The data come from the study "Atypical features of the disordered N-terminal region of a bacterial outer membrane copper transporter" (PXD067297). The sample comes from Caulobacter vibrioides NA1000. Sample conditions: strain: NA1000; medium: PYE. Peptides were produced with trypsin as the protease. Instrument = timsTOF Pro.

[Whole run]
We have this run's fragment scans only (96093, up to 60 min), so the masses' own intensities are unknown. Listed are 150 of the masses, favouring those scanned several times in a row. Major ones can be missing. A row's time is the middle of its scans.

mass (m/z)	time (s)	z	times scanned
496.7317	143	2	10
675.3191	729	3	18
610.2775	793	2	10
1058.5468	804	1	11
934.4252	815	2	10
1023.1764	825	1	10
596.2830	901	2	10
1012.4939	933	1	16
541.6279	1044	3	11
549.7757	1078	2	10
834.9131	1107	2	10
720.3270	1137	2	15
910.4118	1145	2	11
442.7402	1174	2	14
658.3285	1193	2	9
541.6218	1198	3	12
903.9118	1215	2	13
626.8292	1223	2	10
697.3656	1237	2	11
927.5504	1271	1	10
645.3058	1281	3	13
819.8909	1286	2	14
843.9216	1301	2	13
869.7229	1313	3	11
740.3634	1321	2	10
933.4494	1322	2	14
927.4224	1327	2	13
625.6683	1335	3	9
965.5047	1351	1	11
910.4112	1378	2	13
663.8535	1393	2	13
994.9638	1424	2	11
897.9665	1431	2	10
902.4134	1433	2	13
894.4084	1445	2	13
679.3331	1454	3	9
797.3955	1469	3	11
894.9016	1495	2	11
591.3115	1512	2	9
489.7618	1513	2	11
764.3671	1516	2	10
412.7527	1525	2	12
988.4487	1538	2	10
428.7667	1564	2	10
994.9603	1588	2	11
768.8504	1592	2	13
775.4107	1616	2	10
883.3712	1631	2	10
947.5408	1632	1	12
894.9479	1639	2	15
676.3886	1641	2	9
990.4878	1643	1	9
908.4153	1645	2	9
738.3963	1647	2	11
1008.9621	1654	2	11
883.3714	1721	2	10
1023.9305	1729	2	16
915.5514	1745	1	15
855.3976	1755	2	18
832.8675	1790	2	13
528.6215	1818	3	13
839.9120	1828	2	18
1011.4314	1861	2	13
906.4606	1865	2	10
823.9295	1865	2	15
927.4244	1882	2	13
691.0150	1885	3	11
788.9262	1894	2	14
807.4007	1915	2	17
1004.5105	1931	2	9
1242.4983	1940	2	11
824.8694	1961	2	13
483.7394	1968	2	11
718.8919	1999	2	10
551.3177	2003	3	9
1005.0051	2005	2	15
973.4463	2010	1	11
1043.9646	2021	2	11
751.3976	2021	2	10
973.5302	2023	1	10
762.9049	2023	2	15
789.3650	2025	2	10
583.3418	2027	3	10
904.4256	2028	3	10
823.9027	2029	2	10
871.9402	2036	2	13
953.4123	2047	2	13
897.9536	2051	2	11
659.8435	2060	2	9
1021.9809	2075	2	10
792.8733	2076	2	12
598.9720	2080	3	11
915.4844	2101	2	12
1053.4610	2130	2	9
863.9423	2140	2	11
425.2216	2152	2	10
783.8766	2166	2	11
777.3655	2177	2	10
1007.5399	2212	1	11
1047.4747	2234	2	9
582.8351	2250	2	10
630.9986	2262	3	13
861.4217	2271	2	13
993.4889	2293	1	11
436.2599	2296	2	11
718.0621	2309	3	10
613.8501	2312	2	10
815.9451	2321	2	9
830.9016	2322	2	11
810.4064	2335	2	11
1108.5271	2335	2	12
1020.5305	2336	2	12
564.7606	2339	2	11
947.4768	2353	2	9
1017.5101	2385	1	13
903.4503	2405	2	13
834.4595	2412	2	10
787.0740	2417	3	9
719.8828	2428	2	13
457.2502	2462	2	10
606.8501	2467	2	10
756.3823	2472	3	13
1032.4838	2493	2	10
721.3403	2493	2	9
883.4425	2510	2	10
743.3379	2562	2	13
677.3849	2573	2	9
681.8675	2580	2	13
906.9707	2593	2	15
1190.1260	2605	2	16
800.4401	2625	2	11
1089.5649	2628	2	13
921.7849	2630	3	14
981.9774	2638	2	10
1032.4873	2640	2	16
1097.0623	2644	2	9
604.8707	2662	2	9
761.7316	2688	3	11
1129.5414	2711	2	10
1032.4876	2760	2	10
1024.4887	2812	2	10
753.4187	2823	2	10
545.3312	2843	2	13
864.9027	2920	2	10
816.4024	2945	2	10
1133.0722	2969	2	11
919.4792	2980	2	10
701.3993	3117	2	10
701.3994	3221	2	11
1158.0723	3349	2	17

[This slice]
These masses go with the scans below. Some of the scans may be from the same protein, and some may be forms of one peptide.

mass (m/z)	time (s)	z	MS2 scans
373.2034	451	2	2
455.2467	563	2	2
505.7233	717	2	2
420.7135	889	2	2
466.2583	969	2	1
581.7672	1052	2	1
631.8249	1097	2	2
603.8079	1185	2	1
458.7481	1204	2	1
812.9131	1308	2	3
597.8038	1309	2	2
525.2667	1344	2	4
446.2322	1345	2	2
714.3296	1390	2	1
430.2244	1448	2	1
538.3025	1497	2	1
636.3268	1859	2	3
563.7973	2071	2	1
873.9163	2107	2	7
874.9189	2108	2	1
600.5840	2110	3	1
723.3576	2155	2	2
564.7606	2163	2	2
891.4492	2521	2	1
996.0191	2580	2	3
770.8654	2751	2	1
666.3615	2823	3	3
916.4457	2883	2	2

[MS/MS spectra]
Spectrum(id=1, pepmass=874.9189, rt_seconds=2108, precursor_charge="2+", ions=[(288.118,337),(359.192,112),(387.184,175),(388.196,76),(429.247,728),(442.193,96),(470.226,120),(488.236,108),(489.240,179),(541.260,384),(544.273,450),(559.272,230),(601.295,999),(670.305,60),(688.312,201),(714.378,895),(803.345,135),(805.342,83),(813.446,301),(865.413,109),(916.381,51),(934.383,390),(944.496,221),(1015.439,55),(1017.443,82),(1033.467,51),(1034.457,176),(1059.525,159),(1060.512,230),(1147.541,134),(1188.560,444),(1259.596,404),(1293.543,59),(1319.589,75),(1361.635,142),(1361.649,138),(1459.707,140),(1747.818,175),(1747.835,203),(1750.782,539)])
Annotated peaks:
429.247  y4
544.273  y5
601.295  y6
714.378  y7
813.446  y8
944.496  y9
1059.525  y10
1188.560  y11
359.192  b4
1017.443  b10-H2O
Best match: STAVTTEDMVLGDPNAK
Assignment confidence: secure
Source protein: a variant or close relative of Thiol:disulfide interchange protein dsbA (CCNA_00379, A0A0H3C562)

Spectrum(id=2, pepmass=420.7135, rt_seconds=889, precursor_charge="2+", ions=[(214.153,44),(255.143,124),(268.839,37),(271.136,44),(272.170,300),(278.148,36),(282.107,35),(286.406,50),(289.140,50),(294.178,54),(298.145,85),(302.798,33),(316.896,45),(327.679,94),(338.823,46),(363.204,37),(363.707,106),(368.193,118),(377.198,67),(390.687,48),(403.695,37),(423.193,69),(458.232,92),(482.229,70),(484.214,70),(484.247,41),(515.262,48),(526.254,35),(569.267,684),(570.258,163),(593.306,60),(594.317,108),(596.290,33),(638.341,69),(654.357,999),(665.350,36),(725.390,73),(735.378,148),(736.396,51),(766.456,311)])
Annotated peaks:
272.170  y2
458.232  y4
271.136  y5^2+
654.357  y6
327.679  y6^2+
725.390  y7
363.204  y7^2+
569.267  b6
255.143  y2-NH3
Best match: DALT(-18.01)GEPR
Assignment confidence: probable
Source protein: Thiol:disulfide interchange protein dsbA (CCNA_00379, A0A0H3C562)

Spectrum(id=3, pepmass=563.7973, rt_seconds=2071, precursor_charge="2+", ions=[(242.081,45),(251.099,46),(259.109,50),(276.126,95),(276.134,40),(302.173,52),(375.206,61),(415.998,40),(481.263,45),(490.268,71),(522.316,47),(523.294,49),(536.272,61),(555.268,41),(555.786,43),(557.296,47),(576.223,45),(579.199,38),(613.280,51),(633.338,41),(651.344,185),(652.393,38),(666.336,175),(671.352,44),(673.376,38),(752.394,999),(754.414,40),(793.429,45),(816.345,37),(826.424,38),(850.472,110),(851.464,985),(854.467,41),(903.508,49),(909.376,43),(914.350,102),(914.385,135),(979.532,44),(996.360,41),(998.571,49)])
Annotated peaks:
651.344  y5
752.394  y6
851.464  y7
979.532  y8
490.268  y8^2+
276.134  b2
375.206  b3
633.338  y5-H2O
481.263  y8-H2O^2+
259.109  b2-NH3
Best match: FQVTEALYR
Assignment confidence: secure
Source protein: Thiol:disulfide interchange protein dsbA (CCNA_00379, A0A0H3C562)

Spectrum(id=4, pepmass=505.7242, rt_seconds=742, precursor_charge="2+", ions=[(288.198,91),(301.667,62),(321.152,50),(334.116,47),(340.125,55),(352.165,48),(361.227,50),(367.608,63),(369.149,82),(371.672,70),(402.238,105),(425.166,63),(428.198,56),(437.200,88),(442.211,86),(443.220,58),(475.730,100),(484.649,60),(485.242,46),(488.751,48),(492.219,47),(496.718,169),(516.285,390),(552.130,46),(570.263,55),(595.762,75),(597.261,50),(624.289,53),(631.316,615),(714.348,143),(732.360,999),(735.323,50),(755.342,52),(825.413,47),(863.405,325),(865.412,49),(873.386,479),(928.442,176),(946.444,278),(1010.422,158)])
Annotated peaks:
288.198  y2
516.285  y4
631.316  y5
732.360  y6
863.405  y7
714.348  y6-H2O
496.718  precursor-H2O^2+
Best match: M(+15.99)MTDNNIR
Assignment confidence: probable
Source protein: Thiol:disulfide interchange protein dsbA (CCNA_00379, A0A0H3C562)

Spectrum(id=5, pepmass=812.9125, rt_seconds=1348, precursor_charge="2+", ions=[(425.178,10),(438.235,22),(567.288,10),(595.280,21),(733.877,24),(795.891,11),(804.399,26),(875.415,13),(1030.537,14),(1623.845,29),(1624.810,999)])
Annotated peaks:
438.235  y4
1030.537  y10
733.877  y14^2+
425.178  b4
595.280  b6
567.288  a6
804.399  precursor-NH3^2+
1624.810  precursor
Best match: ASHEGIHAAEAIAGYK
Assignment confidence: probable
Source protein: Dihydrolipoyl dehydrogenase (CCNA_01805, A0A0H3C955)

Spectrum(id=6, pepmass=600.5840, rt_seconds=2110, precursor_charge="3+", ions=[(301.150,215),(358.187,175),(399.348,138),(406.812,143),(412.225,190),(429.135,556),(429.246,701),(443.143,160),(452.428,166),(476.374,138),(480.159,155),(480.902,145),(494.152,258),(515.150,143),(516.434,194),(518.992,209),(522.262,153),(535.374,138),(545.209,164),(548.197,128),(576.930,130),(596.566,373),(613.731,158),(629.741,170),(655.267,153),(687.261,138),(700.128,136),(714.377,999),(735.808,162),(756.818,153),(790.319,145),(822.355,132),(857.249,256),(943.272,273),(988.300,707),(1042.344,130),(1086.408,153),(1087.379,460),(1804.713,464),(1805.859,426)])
Annotated peaks:
429.246  y4
301.150  y6^2+
714.377  y7
756.818  y14^2+
412.225  y4-NH3
Best match: SAEVTAEDMVLGDPNAK, carrying an iron(III) ion in place of three protons (+52.911 Da) at an undetermined site
Assignment confidence: uncertain
Source protein: Thiol:disulfide interchange protein dsbA (CCNA_00379, A0A0H3C562), if the peptide is right

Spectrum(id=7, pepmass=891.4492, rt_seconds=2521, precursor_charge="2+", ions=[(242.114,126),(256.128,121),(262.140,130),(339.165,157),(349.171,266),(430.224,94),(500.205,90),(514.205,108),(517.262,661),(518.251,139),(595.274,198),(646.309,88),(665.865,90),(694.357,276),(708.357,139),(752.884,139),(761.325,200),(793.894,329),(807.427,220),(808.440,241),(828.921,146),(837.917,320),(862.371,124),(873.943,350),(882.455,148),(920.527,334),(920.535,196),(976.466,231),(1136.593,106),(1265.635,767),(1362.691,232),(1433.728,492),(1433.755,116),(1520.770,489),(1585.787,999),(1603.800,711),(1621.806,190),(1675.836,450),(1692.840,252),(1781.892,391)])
Annotated peaks:
262.140  y3
349.171  y4
517.262  y6
646.309  y7
761.325  y8
862.371  y9
595.274  b6
694.357  b7
807.427  b8
920.527  b9
1136.593  b11
1265.635  b12
1362.691  b13
1433.728  b14
1520.770  b15
1621.806  b16
1692.840  b17
708.357  b14-H2O^2+
1603.800  b16-H2O
837.917  b17-H2O^2+
882.455  precursor-H2O^2+
1781.892  precursor
256.128  internal PAS
Best match: SADAIHVLLTDEPASTAA
Assignment confidence: secure
Source protein: Nitrogen regulatory IIA protein (CCNA_03710, A0A0H3CDT8)

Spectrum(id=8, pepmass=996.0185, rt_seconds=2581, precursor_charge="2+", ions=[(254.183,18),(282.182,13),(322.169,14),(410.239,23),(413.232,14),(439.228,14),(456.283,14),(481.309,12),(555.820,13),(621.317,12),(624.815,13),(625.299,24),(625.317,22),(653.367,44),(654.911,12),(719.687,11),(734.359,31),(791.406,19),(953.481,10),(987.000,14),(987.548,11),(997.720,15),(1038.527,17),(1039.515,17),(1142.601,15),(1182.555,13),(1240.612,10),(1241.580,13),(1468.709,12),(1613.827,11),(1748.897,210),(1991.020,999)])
Annotated peaks:
439.228  y3
625.317  y4
1038.527  y8
1240.612  y10
734.359  y13^2+
1748.897  y16
953.481  b10
987.000  precursor-H2O^2+
1991.020  precursor
Best match: EIPAIGAVSDGDKIWTYR
Assignment confidence: probable
Source protein: Dihydrolipoyl dehydrogenase (CCNA_01805, A0A0H3C955)

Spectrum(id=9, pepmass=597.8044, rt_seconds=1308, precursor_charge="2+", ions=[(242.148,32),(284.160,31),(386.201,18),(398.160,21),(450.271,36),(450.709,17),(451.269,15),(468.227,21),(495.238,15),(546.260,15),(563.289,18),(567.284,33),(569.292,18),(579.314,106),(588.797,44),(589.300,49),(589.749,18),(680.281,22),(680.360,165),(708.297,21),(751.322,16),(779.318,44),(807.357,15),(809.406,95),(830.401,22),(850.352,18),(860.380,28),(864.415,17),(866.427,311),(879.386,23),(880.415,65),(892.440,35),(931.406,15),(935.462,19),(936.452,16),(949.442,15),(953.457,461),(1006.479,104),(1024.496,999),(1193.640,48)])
Annotated peaks:
450.271  y4
579.314  y5
680.360  y6
809.406  y7
866.427  y8
953.457  y9
1024.496  y10
242.148  b3
386.201  b5
468.227  y9-H2O^2+
1006.479  y10-H2O
931.406  b10-H2O
588.797  precursor-H2O^2+
589.300  precursor-H2O^2+ isotope
Best match: AVASGETEGFVK
Assignment confidence: secure
Source protein: Dihydrolipoyl dehydrogenase (CCNA_01805, A0A0H3C955)

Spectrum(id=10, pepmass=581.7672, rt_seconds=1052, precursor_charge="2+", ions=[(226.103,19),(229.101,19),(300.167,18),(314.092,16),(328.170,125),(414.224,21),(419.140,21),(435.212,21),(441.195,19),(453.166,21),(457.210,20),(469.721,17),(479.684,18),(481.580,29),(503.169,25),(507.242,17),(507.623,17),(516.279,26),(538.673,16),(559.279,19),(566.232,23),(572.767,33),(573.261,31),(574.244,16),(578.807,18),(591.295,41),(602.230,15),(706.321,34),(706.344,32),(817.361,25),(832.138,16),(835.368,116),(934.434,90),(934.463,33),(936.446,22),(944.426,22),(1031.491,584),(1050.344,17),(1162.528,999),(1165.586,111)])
Annotated peaks:
591.295  y5
706.321  y6
835.368  y7
934.434  y8
1031.491  y9
229.101  b2
328.170  b3
457.210  b4
817.361  y7-H2O
507.242  y9-H2O^2+
572.767  precursor-H2O^2+
573.261  precursor-NH3^2+
1162.528  precursor
441.195  internal PVED
Best match: MPVEDEEVSK
Assignment confidence: secure
Source protein: Dihydrolipoyl dehydrogenase (CCNA_01805, A0A0H3C955)

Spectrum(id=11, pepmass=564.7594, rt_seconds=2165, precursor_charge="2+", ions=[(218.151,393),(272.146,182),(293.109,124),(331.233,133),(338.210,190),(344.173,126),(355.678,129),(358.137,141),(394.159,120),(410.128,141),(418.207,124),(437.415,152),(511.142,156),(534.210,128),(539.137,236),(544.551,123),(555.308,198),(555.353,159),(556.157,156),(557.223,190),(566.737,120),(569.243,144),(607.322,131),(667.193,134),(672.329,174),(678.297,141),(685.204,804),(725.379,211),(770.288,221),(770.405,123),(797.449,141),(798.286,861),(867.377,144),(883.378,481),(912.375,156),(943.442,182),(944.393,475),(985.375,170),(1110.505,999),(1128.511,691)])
Annotated peaks: nothing assigned
Best match: unknown

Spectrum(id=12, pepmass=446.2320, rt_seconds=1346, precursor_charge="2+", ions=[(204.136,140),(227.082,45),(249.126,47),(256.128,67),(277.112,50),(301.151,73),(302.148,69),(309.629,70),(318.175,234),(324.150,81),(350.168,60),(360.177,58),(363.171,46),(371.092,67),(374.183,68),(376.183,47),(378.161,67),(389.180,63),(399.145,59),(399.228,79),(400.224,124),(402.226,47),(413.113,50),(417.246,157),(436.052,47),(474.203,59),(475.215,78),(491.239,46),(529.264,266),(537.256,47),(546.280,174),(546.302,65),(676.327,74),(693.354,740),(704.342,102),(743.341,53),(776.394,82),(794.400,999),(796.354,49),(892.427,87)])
Annotated peaks:
204.136  y2
318.175  y3
417.246  y4
546.280  y5
693.354  y6
794.400  y7
475.215  b4
301.151  y3-NH3
400.224  y4-NH3
529.264  y5-NH3
676.327  y6-NH3
776.394  y7-H2O
376.183  internal FEV
Best match: PTFEVNGK
Assignment confidence: secure
Source protein: Thiol:disulfide interchange protein dsbA (CCNA_00379, A0A0H3C562)

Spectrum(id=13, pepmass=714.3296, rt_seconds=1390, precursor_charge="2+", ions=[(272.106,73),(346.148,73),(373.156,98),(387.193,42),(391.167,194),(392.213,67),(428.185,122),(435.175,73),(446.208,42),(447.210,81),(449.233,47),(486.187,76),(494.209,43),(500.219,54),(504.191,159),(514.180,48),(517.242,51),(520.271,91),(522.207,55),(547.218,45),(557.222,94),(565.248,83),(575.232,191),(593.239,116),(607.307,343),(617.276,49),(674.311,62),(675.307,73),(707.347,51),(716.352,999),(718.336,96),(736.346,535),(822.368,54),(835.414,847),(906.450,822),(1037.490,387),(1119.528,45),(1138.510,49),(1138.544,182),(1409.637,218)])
Annotated peaks:
392.213  y4
449.233  y5
520.271  y6
607.307  y7
736.346  y8
835.414  y9
906.450  y10
1037.490  y11
1138.544  y12
391.167  b4
522.207  b5
593.239  b6
718.336  y8-H2O
272.106  b3-H2O
373.156  b4-H2O
504.191  b5-H2O
575.232  b6-H2O
494.209  a5
565.248  a6
435.175  internal MTMA
Best match: GTMTMAVESAGTSGK
Assignment confidence: secure
Source protein: ATP-binding protein Uup (uup, Q45978)

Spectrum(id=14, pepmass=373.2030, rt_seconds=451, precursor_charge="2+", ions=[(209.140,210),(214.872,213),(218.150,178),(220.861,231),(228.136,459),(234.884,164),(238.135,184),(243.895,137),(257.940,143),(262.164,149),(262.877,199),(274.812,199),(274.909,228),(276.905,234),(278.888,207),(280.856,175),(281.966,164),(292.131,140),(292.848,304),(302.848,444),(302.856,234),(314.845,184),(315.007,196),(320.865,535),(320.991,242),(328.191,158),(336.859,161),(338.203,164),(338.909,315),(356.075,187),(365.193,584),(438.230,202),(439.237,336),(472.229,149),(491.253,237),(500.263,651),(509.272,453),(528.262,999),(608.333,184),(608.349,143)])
Annotated peaks:
218.150  y2
438.230  y4
509.272  y5
608.333  y6
365.193  b4
528.262  b5
209.140  a2
500.263  a5
228.136  internal VAG
292.131  internal AGY
Best match: HVAGYAK
Assignment confidence: secure
Source protein: ATP-binding protein Uup (uup, Q45978)

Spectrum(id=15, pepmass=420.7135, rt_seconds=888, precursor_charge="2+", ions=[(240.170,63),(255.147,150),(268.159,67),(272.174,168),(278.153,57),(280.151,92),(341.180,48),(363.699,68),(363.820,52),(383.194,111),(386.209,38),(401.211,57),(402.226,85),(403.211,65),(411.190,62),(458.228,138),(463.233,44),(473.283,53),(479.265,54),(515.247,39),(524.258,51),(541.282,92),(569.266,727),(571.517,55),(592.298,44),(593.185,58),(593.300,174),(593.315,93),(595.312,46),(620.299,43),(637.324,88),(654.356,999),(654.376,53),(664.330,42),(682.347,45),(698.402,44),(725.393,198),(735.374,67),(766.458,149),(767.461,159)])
The same precursor as scan 2 and at about the same time. Recurring here: scan 2's b6, y2, y4, y6 and y7.
Annotated peaks:
272.174  y2
401.211  y3
458.228  y4
541.282  y5
654.356  y6
725.393  y7
383.194  b4
569.266  b6
255.147  y2-NH3
637.324  y6-NH3
Best match: DALT(-18.01)GEPR
Assignment confidence: probable
Source protein: Thiol:disulfide interchange protein dsbA (CCNA_00379, A0A0H3C562)

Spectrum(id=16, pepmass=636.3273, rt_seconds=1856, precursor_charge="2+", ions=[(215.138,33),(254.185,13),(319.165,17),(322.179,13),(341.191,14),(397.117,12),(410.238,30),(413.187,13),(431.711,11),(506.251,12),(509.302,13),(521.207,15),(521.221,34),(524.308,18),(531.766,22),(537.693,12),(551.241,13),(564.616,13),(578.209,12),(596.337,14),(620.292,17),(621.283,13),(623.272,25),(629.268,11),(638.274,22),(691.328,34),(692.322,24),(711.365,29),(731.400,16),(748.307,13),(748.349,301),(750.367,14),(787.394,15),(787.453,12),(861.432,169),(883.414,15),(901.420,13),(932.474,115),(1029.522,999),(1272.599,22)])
Annotated peaks:
319.165  y3
521.221  y5
620.292  y6
691.328  y7
748.349  y8
861.432  y9
932.474  y10
1029.522  y11
524.308  b5
322.179  b3-H2O
215.138  a2
410.238  internal PAIGA
Best match: EIPAIGAVSDGDK
Assignment confidence: secure
Source protein: Dihydrolipoyl dehydrogenase (CCNA_01805, A0A0H3C955)

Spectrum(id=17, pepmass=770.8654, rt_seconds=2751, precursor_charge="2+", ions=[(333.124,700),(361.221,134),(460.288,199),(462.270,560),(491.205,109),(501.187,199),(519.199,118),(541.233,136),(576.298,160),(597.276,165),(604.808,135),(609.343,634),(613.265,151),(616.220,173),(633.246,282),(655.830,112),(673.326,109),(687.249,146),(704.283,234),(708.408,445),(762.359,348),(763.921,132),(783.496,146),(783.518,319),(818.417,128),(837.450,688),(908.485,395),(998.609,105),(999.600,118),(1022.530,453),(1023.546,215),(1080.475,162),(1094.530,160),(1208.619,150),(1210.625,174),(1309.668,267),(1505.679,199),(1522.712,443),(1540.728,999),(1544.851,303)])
Annotated peaks:
462.270  y4
609.343  y5
708.408  y6
837.450  y7
908.485  y8
1022.530  y9
1208.619  y10
604.808  y10^2+
1309.668  y11
333.124  b3
519.199  b4
633.246  b5
704.283  b6
501.187  b4-H2O
616.220  b5-NH3
687.249  b6-NH3
491.205  a4
762.359  precursor-NH3^2+
1540.728  precursor
Best match: C(+57.02)ATWNAEVFPAFK
Assignment confidence: secure
Source protein: Thiol:disulfide interchange protein dsbA (CCNA_00379, A0A0H3C562)

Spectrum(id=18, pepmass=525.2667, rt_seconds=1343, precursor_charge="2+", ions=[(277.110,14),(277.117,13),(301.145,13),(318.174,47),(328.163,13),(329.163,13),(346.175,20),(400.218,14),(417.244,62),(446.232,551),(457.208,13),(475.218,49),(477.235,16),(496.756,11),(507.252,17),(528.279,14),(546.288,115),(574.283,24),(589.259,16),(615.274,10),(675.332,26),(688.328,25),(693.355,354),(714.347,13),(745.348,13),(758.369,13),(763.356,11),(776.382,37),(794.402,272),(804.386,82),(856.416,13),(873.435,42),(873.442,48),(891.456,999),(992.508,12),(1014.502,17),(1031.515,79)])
Against scan 12, this peptide measures about 158.07 Da heavier. Shared peaks include that scan's y3, y4, y5, y6 and y7.
Annotated peaks:
318.174  y3
417.244  y4
546.288  y5
693.355  y6
794.402  y7
891.456  y8
446.232  y8^2+
992.508  y9
496.756  y9^2+
400.218  y4-NH3
528.279  y5-H2O
873.442  y8-H2O
615.274  b6-H2O
714.347  b7-H2O
277.117  internal FE
328.163  internal PTF-H2O
346.175  internal PTF
475.218  internal PTFE
477.235  internal TFEV
574.283  internal PTFEV
688.328  internal PTFEVN
Best match: GTPTFEVNGK
Assignment confidence: secure
Source protein: Thiol:disulfide interchange protein dsbA (CCNA_00379, A0A0H3C562)

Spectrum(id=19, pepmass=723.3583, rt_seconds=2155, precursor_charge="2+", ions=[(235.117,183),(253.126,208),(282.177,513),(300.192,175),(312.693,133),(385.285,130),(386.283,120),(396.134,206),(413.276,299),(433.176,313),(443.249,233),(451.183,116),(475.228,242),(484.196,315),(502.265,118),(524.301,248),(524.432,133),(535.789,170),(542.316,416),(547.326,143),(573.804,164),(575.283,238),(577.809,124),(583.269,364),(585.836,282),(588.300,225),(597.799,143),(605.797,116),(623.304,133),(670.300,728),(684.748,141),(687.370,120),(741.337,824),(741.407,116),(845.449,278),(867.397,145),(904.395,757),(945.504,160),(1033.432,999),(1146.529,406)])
Annotated peaks:
253.126  y2
484.196  y4
583.269  y5
670.300  y6
741.337  y7
904.395  y8
1033.432  y9
1146.529  y10
623.304  y11^2+
300.192  b3
413.276  b4
542.316  b5
235.117  y2-H2O
282.177  b3-H2O
524.301  b5-H2O
687.370  b6-H2O
845.449  b8-H2O
443.249  internal TVIE
451.183  internal EYAS
Best match: VTVIEYASVAC(+57.02)PH
Assignment confidence: secure
Source protein: Thiol:disulfide interchange protein dsbA (CCNA_00379, A0A0H3C562)

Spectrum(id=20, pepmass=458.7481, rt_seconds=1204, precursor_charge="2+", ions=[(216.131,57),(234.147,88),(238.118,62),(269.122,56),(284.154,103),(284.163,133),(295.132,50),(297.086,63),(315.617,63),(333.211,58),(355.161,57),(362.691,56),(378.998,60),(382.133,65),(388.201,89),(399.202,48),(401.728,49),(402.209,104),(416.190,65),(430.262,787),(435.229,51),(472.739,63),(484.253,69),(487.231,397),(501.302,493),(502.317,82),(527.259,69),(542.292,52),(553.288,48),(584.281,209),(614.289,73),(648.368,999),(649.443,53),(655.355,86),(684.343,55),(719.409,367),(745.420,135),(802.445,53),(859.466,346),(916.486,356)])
Annotated peaks:
234.147  y2
333.211  y3
430.262  y4
501.302  y5
648.368  y6
719.409  y7
802.445  y8
401.728  y8^2+
859.466  y9
269.122  b4
416.190  b5
487.231  b6
584.281  b7
216.131  y2-H2O
916.486  precursor
Best match: GGT(-18.01)AFAPVSK
Assignment confidence: probable
Source protein: ATP-binding protein Uup (uup, Q45978)

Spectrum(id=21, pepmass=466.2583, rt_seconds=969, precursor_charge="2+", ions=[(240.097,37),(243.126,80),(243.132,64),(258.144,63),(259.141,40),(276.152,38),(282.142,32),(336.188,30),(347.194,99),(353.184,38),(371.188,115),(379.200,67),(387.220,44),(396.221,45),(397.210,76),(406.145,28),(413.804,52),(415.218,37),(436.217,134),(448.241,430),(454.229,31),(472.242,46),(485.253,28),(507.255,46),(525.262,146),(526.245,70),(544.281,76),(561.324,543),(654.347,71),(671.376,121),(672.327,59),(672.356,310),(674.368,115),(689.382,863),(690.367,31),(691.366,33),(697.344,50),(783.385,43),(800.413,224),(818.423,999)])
Annotated peaks:
276.152  y2
347.194  y3
448.241  y4
561.324  y5
689.382  y6
818.423  y7
243.132  b2
371.188  b3
258.144  y2-H2O
671.376  y6-H2O
672.356  y6-NH3
336.188  y6-H2O^2+
800.413  y7-H2O
353.184  b3-H2O
415.218  internal LTAE
472.242  internal EQLT
Best match: IEQLTAEK
Assignment confidence: secure
Source protein: Dihydrolipoyl dehydrogenase (CCNA_01805, A0A0H3C955)

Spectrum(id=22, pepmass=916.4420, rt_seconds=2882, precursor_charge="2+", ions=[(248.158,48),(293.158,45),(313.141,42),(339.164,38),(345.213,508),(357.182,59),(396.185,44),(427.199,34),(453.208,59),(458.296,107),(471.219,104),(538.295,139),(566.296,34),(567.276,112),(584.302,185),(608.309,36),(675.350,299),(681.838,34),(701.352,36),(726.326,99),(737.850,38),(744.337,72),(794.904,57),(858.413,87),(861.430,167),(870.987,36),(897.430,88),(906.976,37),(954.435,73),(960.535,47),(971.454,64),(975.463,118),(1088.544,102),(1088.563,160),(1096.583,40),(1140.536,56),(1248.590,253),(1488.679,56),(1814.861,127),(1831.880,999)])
Annotated peaks:
248.158  y2
345.213  y3
458.296  y4
675.350  y6
861.430  y7
975.463  y8
1088.563  y9
1248.590  y10
794.904  y14^2+
357.182  b3
471.219  b5
584.302  b6
744.337  b7
971.454  b9
339.164  b3-H2O
396.185  b4-H2O
453.208  b5-H2O
566.296  b6-H2O
567.276  b6-NH3
726.326  b7-H2O
954.435  b9-NH3
1140.536  b10-NH3
1831.880  precursor
Best match: ENLGGIC(+57.02)LNWGC(+57.02)IPTK
Assignment confidence: secure
Source protein: Dihydrolipoyl dehydrogenase (CCNA_01805, A0A0H3C955)

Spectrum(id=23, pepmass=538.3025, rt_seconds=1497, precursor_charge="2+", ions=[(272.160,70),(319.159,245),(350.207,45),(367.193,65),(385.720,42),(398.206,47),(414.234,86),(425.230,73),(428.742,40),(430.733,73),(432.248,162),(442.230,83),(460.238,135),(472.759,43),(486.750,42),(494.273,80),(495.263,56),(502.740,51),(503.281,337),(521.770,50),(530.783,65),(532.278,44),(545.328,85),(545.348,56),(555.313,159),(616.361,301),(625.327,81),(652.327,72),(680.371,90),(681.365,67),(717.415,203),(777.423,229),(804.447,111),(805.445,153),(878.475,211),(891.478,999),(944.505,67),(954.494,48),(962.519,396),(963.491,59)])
Annotated peaks:
319.159  y3
432.248  y4
503.281  y5
616.361  y6
717.415  y7
804.447  y8
891.478  y9
962.519  y10
272.160  b3
460.238  b5
414.234  y4-H2O
350.207  y7-H2O^2+
944.505  y10-H2O
472.759  y10-H2O^2+
442.230  b5-H2O
555.313  b6-H2O
Best match: LASSTIALDGK
Assignment confidence: secure
Source protein: ATP-binding protein Uup (uup, Q45978)

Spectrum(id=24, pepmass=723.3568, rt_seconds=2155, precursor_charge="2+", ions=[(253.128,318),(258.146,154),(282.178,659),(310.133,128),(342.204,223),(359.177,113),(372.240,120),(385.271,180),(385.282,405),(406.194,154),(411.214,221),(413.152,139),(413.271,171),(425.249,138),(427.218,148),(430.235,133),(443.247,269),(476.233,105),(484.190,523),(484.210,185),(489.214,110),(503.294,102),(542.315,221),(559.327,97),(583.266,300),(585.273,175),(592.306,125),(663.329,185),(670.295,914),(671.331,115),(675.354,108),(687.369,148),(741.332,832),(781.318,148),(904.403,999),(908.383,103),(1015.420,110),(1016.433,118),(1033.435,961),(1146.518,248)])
The same precursor as scan 19 and at about the same time. The peaks in common include that scan's y2, y4, y5, y6, y7, y8, y9 and y10.
Annotated peaks:
253.128  y2
413.152  y3
484.190  y4
583.266  y5
670.295  y6
741.332  y7
904.403  y8
1033.435  y9
1146.518  y10
413.271  b4
542.315  b5
1015.420  y9-H2O
282.178  b3-H2O
687.369  b6-H2O
385.282  a4
406.194  internal IEY
443.247  internal TVIE
Best match: VTVIEYASVAC(+57.02)PH
Assignment confidence: secure
Source protein: Thiol:disulfide interchange protein dsbA (CCNA_00379, A0A0H3C562)

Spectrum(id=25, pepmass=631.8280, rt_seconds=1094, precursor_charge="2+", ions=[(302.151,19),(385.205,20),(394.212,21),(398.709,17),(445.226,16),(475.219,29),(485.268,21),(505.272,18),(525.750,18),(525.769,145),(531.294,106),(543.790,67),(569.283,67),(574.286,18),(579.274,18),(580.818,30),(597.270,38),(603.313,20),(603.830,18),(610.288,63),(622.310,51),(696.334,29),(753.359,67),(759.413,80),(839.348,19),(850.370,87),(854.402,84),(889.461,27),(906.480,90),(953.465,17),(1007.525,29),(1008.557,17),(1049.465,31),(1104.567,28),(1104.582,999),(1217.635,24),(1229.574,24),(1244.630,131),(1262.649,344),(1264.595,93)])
Against scan 18, the neutral mass is about 213.12 Da heavier. Shifted by that mass: scan 18's y3 to 531.294 (y4 here), y5 to 759.413 (y6 here), y6 to 906.480 (y7 here), y7 to 1007.525 (y8 here), y8 to 1104.582 (y9 here).
Annotated peaks:
531.294  y4
759.413  y6
906.480  y7
1007.525  y8
1104.582  y9
603.313  y10^2+
889.461  y7-NH3
445.226  y7-NH3^2+
543.790  y9-H2O^2+
1262.649  precursor
475.219  internal PTFE
574.286  internal PTFEV
Best match: GTPTFEVNGK(+57.02)R
Assignment confidence: favoured
Source protein: Thiol:disulfide interchange protein dsbA (CCNA_00379, A0A0H3C562), if the peptide is right

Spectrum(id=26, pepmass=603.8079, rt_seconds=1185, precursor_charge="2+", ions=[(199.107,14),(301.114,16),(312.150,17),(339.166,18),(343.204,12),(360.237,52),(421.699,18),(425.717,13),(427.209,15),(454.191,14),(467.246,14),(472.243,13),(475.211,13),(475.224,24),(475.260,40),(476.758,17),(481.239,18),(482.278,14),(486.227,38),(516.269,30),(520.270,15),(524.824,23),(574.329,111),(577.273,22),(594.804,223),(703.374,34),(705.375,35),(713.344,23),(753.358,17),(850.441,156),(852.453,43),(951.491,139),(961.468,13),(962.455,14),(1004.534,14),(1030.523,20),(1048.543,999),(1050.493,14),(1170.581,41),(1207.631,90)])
Compared with scan 18, the neutral mass is about 157.08 Da heavier. Shifted by that mass: that scan's y3 to 475.260 (y4 here), y4 to 574.329 (y5 here), y5 to 703.374 (y6 here), y6 to 850.441 (y7 here), y7 to 951.491 (y8 here).
Annotated peaks:
360.237  y3
475.260  y4
574.329  y5
703.374  y6
850.441  y7
951.491  y8
1048.543  y9
343.204  y3-NH3
467.246  y8-H2O^2+
1030.523  y9-H2O
516.269  y9-NH3^2+
339.166  b4-H2O
594.804  precursor-H2O^2+
199.107  internal TP
Best match: GTPTFEVN(+0.98)GKR
Assignment confidence: secure
Source protein: Thiol:disulfide interchange protein dsbA (CCNA_00379, A0A0H3C562)

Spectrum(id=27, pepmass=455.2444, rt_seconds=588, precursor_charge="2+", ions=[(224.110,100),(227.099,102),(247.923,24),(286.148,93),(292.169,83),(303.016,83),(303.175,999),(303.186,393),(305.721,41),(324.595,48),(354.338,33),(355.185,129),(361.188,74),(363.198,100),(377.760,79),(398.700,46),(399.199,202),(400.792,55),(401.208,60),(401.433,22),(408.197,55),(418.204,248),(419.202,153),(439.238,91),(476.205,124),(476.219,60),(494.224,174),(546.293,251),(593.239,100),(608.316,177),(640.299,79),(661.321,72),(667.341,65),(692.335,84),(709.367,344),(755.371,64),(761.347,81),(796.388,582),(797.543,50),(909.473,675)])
Annotated peaks:
303.175  y2
418.204  y3
546.293  y4
709.367  y5
355.185  y5^2+
796.388  y6
398.700  y6^2+
286.148  y2-NH3
692.335  y5-NH3
909.473  precursor
494.224  internal SYKD
Best match: LSYKDQR
Assignment confidence: secure
Source protein: ATP-binding protein Uup (uup, Q45978)

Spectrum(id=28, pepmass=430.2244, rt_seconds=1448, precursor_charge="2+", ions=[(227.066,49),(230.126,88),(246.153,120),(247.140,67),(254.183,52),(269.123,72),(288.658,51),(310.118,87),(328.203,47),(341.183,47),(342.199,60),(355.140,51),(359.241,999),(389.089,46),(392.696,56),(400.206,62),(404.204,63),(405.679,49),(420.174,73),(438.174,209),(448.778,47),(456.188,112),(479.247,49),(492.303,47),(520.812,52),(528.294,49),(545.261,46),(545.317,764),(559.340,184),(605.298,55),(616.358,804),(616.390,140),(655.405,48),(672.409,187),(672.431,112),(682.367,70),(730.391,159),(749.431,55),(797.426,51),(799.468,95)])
Annotated peaks:
246.153  y2
359.241  y3
545.317  y4
616.358  y5
730.391  y6
528.294  y4-NH3
227.066  b2-NH3
Best match: ENAWLAR
Assignment confidence: secure
Source protein: ATP-binding protein Uup (uup, Q45978)

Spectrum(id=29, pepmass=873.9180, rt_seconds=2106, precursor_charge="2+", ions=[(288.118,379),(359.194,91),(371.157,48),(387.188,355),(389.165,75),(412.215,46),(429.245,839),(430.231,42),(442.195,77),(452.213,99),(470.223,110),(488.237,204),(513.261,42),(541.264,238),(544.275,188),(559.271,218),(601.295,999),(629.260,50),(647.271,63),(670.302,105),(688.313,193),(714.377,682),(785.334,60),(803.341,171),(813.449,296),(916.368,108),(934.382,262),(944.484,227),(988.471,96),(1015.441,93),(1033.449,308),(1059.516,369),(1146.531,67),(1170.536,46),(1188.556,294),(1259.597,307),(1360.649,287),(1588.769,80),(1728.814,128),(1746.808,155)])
Annotated peaks:
429.245  y4
544.275  y5
601.295  y6
714.377  y7
813.449  y8
944.484  y9
1059.516  y10
1188.556  y11
1259.597  y12
1360.649  y13
1588.769  y15
288.118  b3
387.188  b4
488.237  b5
559.271  b6
688.313  b7
803.341  b8
934.382  b9
1033.449  b10
1146.531  b11
412.215  y4-NH3
1170.536  y11-H2O
470.223  b5-H2O
541.264  b6-H2O
670.302  b7-H2O
785.334  b8-H2O
916.368  b9-H2O
1015.441  b10-H2O
359.194  a4
Best match: SAEVTAEDMVLGDPNAK
Assignment confidence: secure
Source protein: Thiol:disulfide interchange protein dsbA (CCNA_00379, A0A0H3C562)

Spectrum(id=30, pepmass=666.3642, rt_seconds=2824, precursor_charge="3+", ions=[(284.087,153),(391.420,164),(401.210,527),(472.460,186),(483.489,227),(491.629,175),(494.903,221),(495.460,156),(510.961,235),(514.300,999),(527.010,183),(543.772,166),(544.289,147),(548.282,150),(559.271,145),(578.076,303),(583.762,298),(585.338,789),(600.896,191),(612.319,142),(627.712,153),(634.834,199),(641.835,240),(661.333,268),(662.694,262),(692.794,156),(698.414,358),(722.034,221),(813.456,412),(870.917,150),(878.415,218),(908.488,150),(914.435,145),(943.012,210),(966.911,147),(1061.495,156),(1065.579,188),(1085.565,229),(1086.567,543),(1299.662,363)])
Annotated peaks:
401.210  y3
514.300  y4
585.338  y5
698.414  y6
813.456  y7
1085.565  b11
1299.662  b13
Best match: LADGAKPLFDGVDLALEPR
Assignment confidence: probable
Source protein: ATP-binding protein Uup (uup, Q45978)

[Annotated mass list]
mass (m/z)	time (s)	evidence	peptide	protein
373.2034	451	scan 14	HVAGYAK	uup
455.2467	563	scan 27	LSYKDQR	uup
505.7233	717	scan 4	M(+15.99)MTDNNIR	Thiol:disulfide interchange protein dsbA (A0A0H3C562)
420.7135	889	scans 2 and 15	DALT(-18.01)GEPR	Thiol:disulfide interchange protein dsbA (A0A0H3C562)
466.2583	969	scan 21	IEQLTAEK	Dihydrolipoyl dehydrogenase (A0A0H3C955)
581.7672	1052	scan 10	MPVEDEEVSK	Dihydrolipoyl dehydrogenase (A0A0H3C955)
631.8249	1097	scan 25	GTPTFEVNGK(+57.02)R (uncertain)	Thiol:disulfide interchange protein dsbA (A0A0H3C562), if the peptide is right
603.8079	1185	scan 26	GTPTFEVN(+0.98)GKR	Thiol:disulfide interchange protein dsbA (A0A0H3C562)
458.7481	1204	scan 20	GGT(-18.01)AFAPVSK	uup
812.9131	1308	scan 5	ASHEGIHAAEAIAGYK	Dihydrolipoyl dehydrogenase (A0A0H3C955)
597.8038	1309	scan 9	AVASGETEGFVK	Dihydrolipoyl dehydrogenase (A0A0H3C955)
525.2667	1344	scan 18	GTPTFEVNGK	Thiol:disulfide interchange protein dsbA (A0A0H3C562)
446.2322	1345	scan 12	PTFEVNGK	Thiol:disulfide interchange protein dsbA (A0A0H3C562)
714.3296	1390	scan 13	GTMTMAVESAGTSGK	uup
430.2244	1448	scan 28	ENAWLAR	uup
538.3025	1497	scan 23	LASSTIALDGK	uup
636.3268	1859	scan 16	EIPAIGAVSDGDK	Dihydrolipoyl dehydrogenase (A0A0H3C955)
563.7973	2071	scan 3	FQVTEALYR	Thiol:disulfide interchange protein dsbA (A0A0H3C562)
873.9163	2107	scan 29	SAEVTAEDMVLGDPNAK	Thiol:disulfide interchange protein dsbA (A0A0H3C562)
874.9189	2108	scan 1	STAVTTEDMVLGDPNAK	a variant or close relative of Thiol:disulfide interchange protein dsbA (A0A0H3C562)
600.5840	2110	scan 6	SAEVTAEDMVLGDPNAK plus an iron(III) ion in place of three protons (+52.911 Da), site not determined (only a guess)	Thiol:disulfide interchange protein dsbA (A0A0H3C562), if the peptide is right
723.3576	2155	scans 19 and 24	VTVIEYASVAC(+57.02)PH	Thiol:disulfide interchange protein dsbA (A0A0H3C562)
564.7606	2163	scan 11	unassigned	-
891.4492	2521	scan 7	SADAIHVLLTDEPASTAA	Nitrogen regulatory IIA protein (A0A0H3CDT8)
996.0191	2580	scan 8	EIPAIGAVSDGDKIWTYR	Dihydrolipoyl dehydrogenase (A0A0H3C955)
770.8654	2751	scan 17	C(+57.02)ATWNAEVFPAFK	Thiol:disulfide interchange protein dsbA (A0A0H3C562)
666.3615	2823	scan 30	LADGAKPLFDGVDLALEPR	uup
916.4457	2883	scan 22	ENLGGIC(+57.02)LNWGC(+57.02)IPTK	Dihydrolipoyl dehydrogenase (A0A0H3C955)

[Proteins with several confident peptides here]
- Scans 1, 2, 3, 4, 12, 15, 17, 18, 19, 24, 26 and 29: 10 peptides of Thiol:disulfide interchange protein dsbA (CCNA_00379, A0A0H3C562) or of its close relatives. Scans 6 and 25 may belong here too.
- Scans 5, 8, 9, 10, 16, 21 and 22: 7 peptides of Dihydrolipoyl dehydrogenase (CCNA_01805, A0A0H3C955). These scans cover residues 36-51, 152-169, 214-223, 262-269, 324-339 and 387-398 of its 466 residues.
- Scans 13, 14, 20, 23, 27, 28 and 30: 7 peptides of ATP-binding protein Uup (uup, Q45978). These scans cover residues 17-35, 230-236, 268-282, 385-391, 469-479, 505-514 and 533-539 of its 608 residues.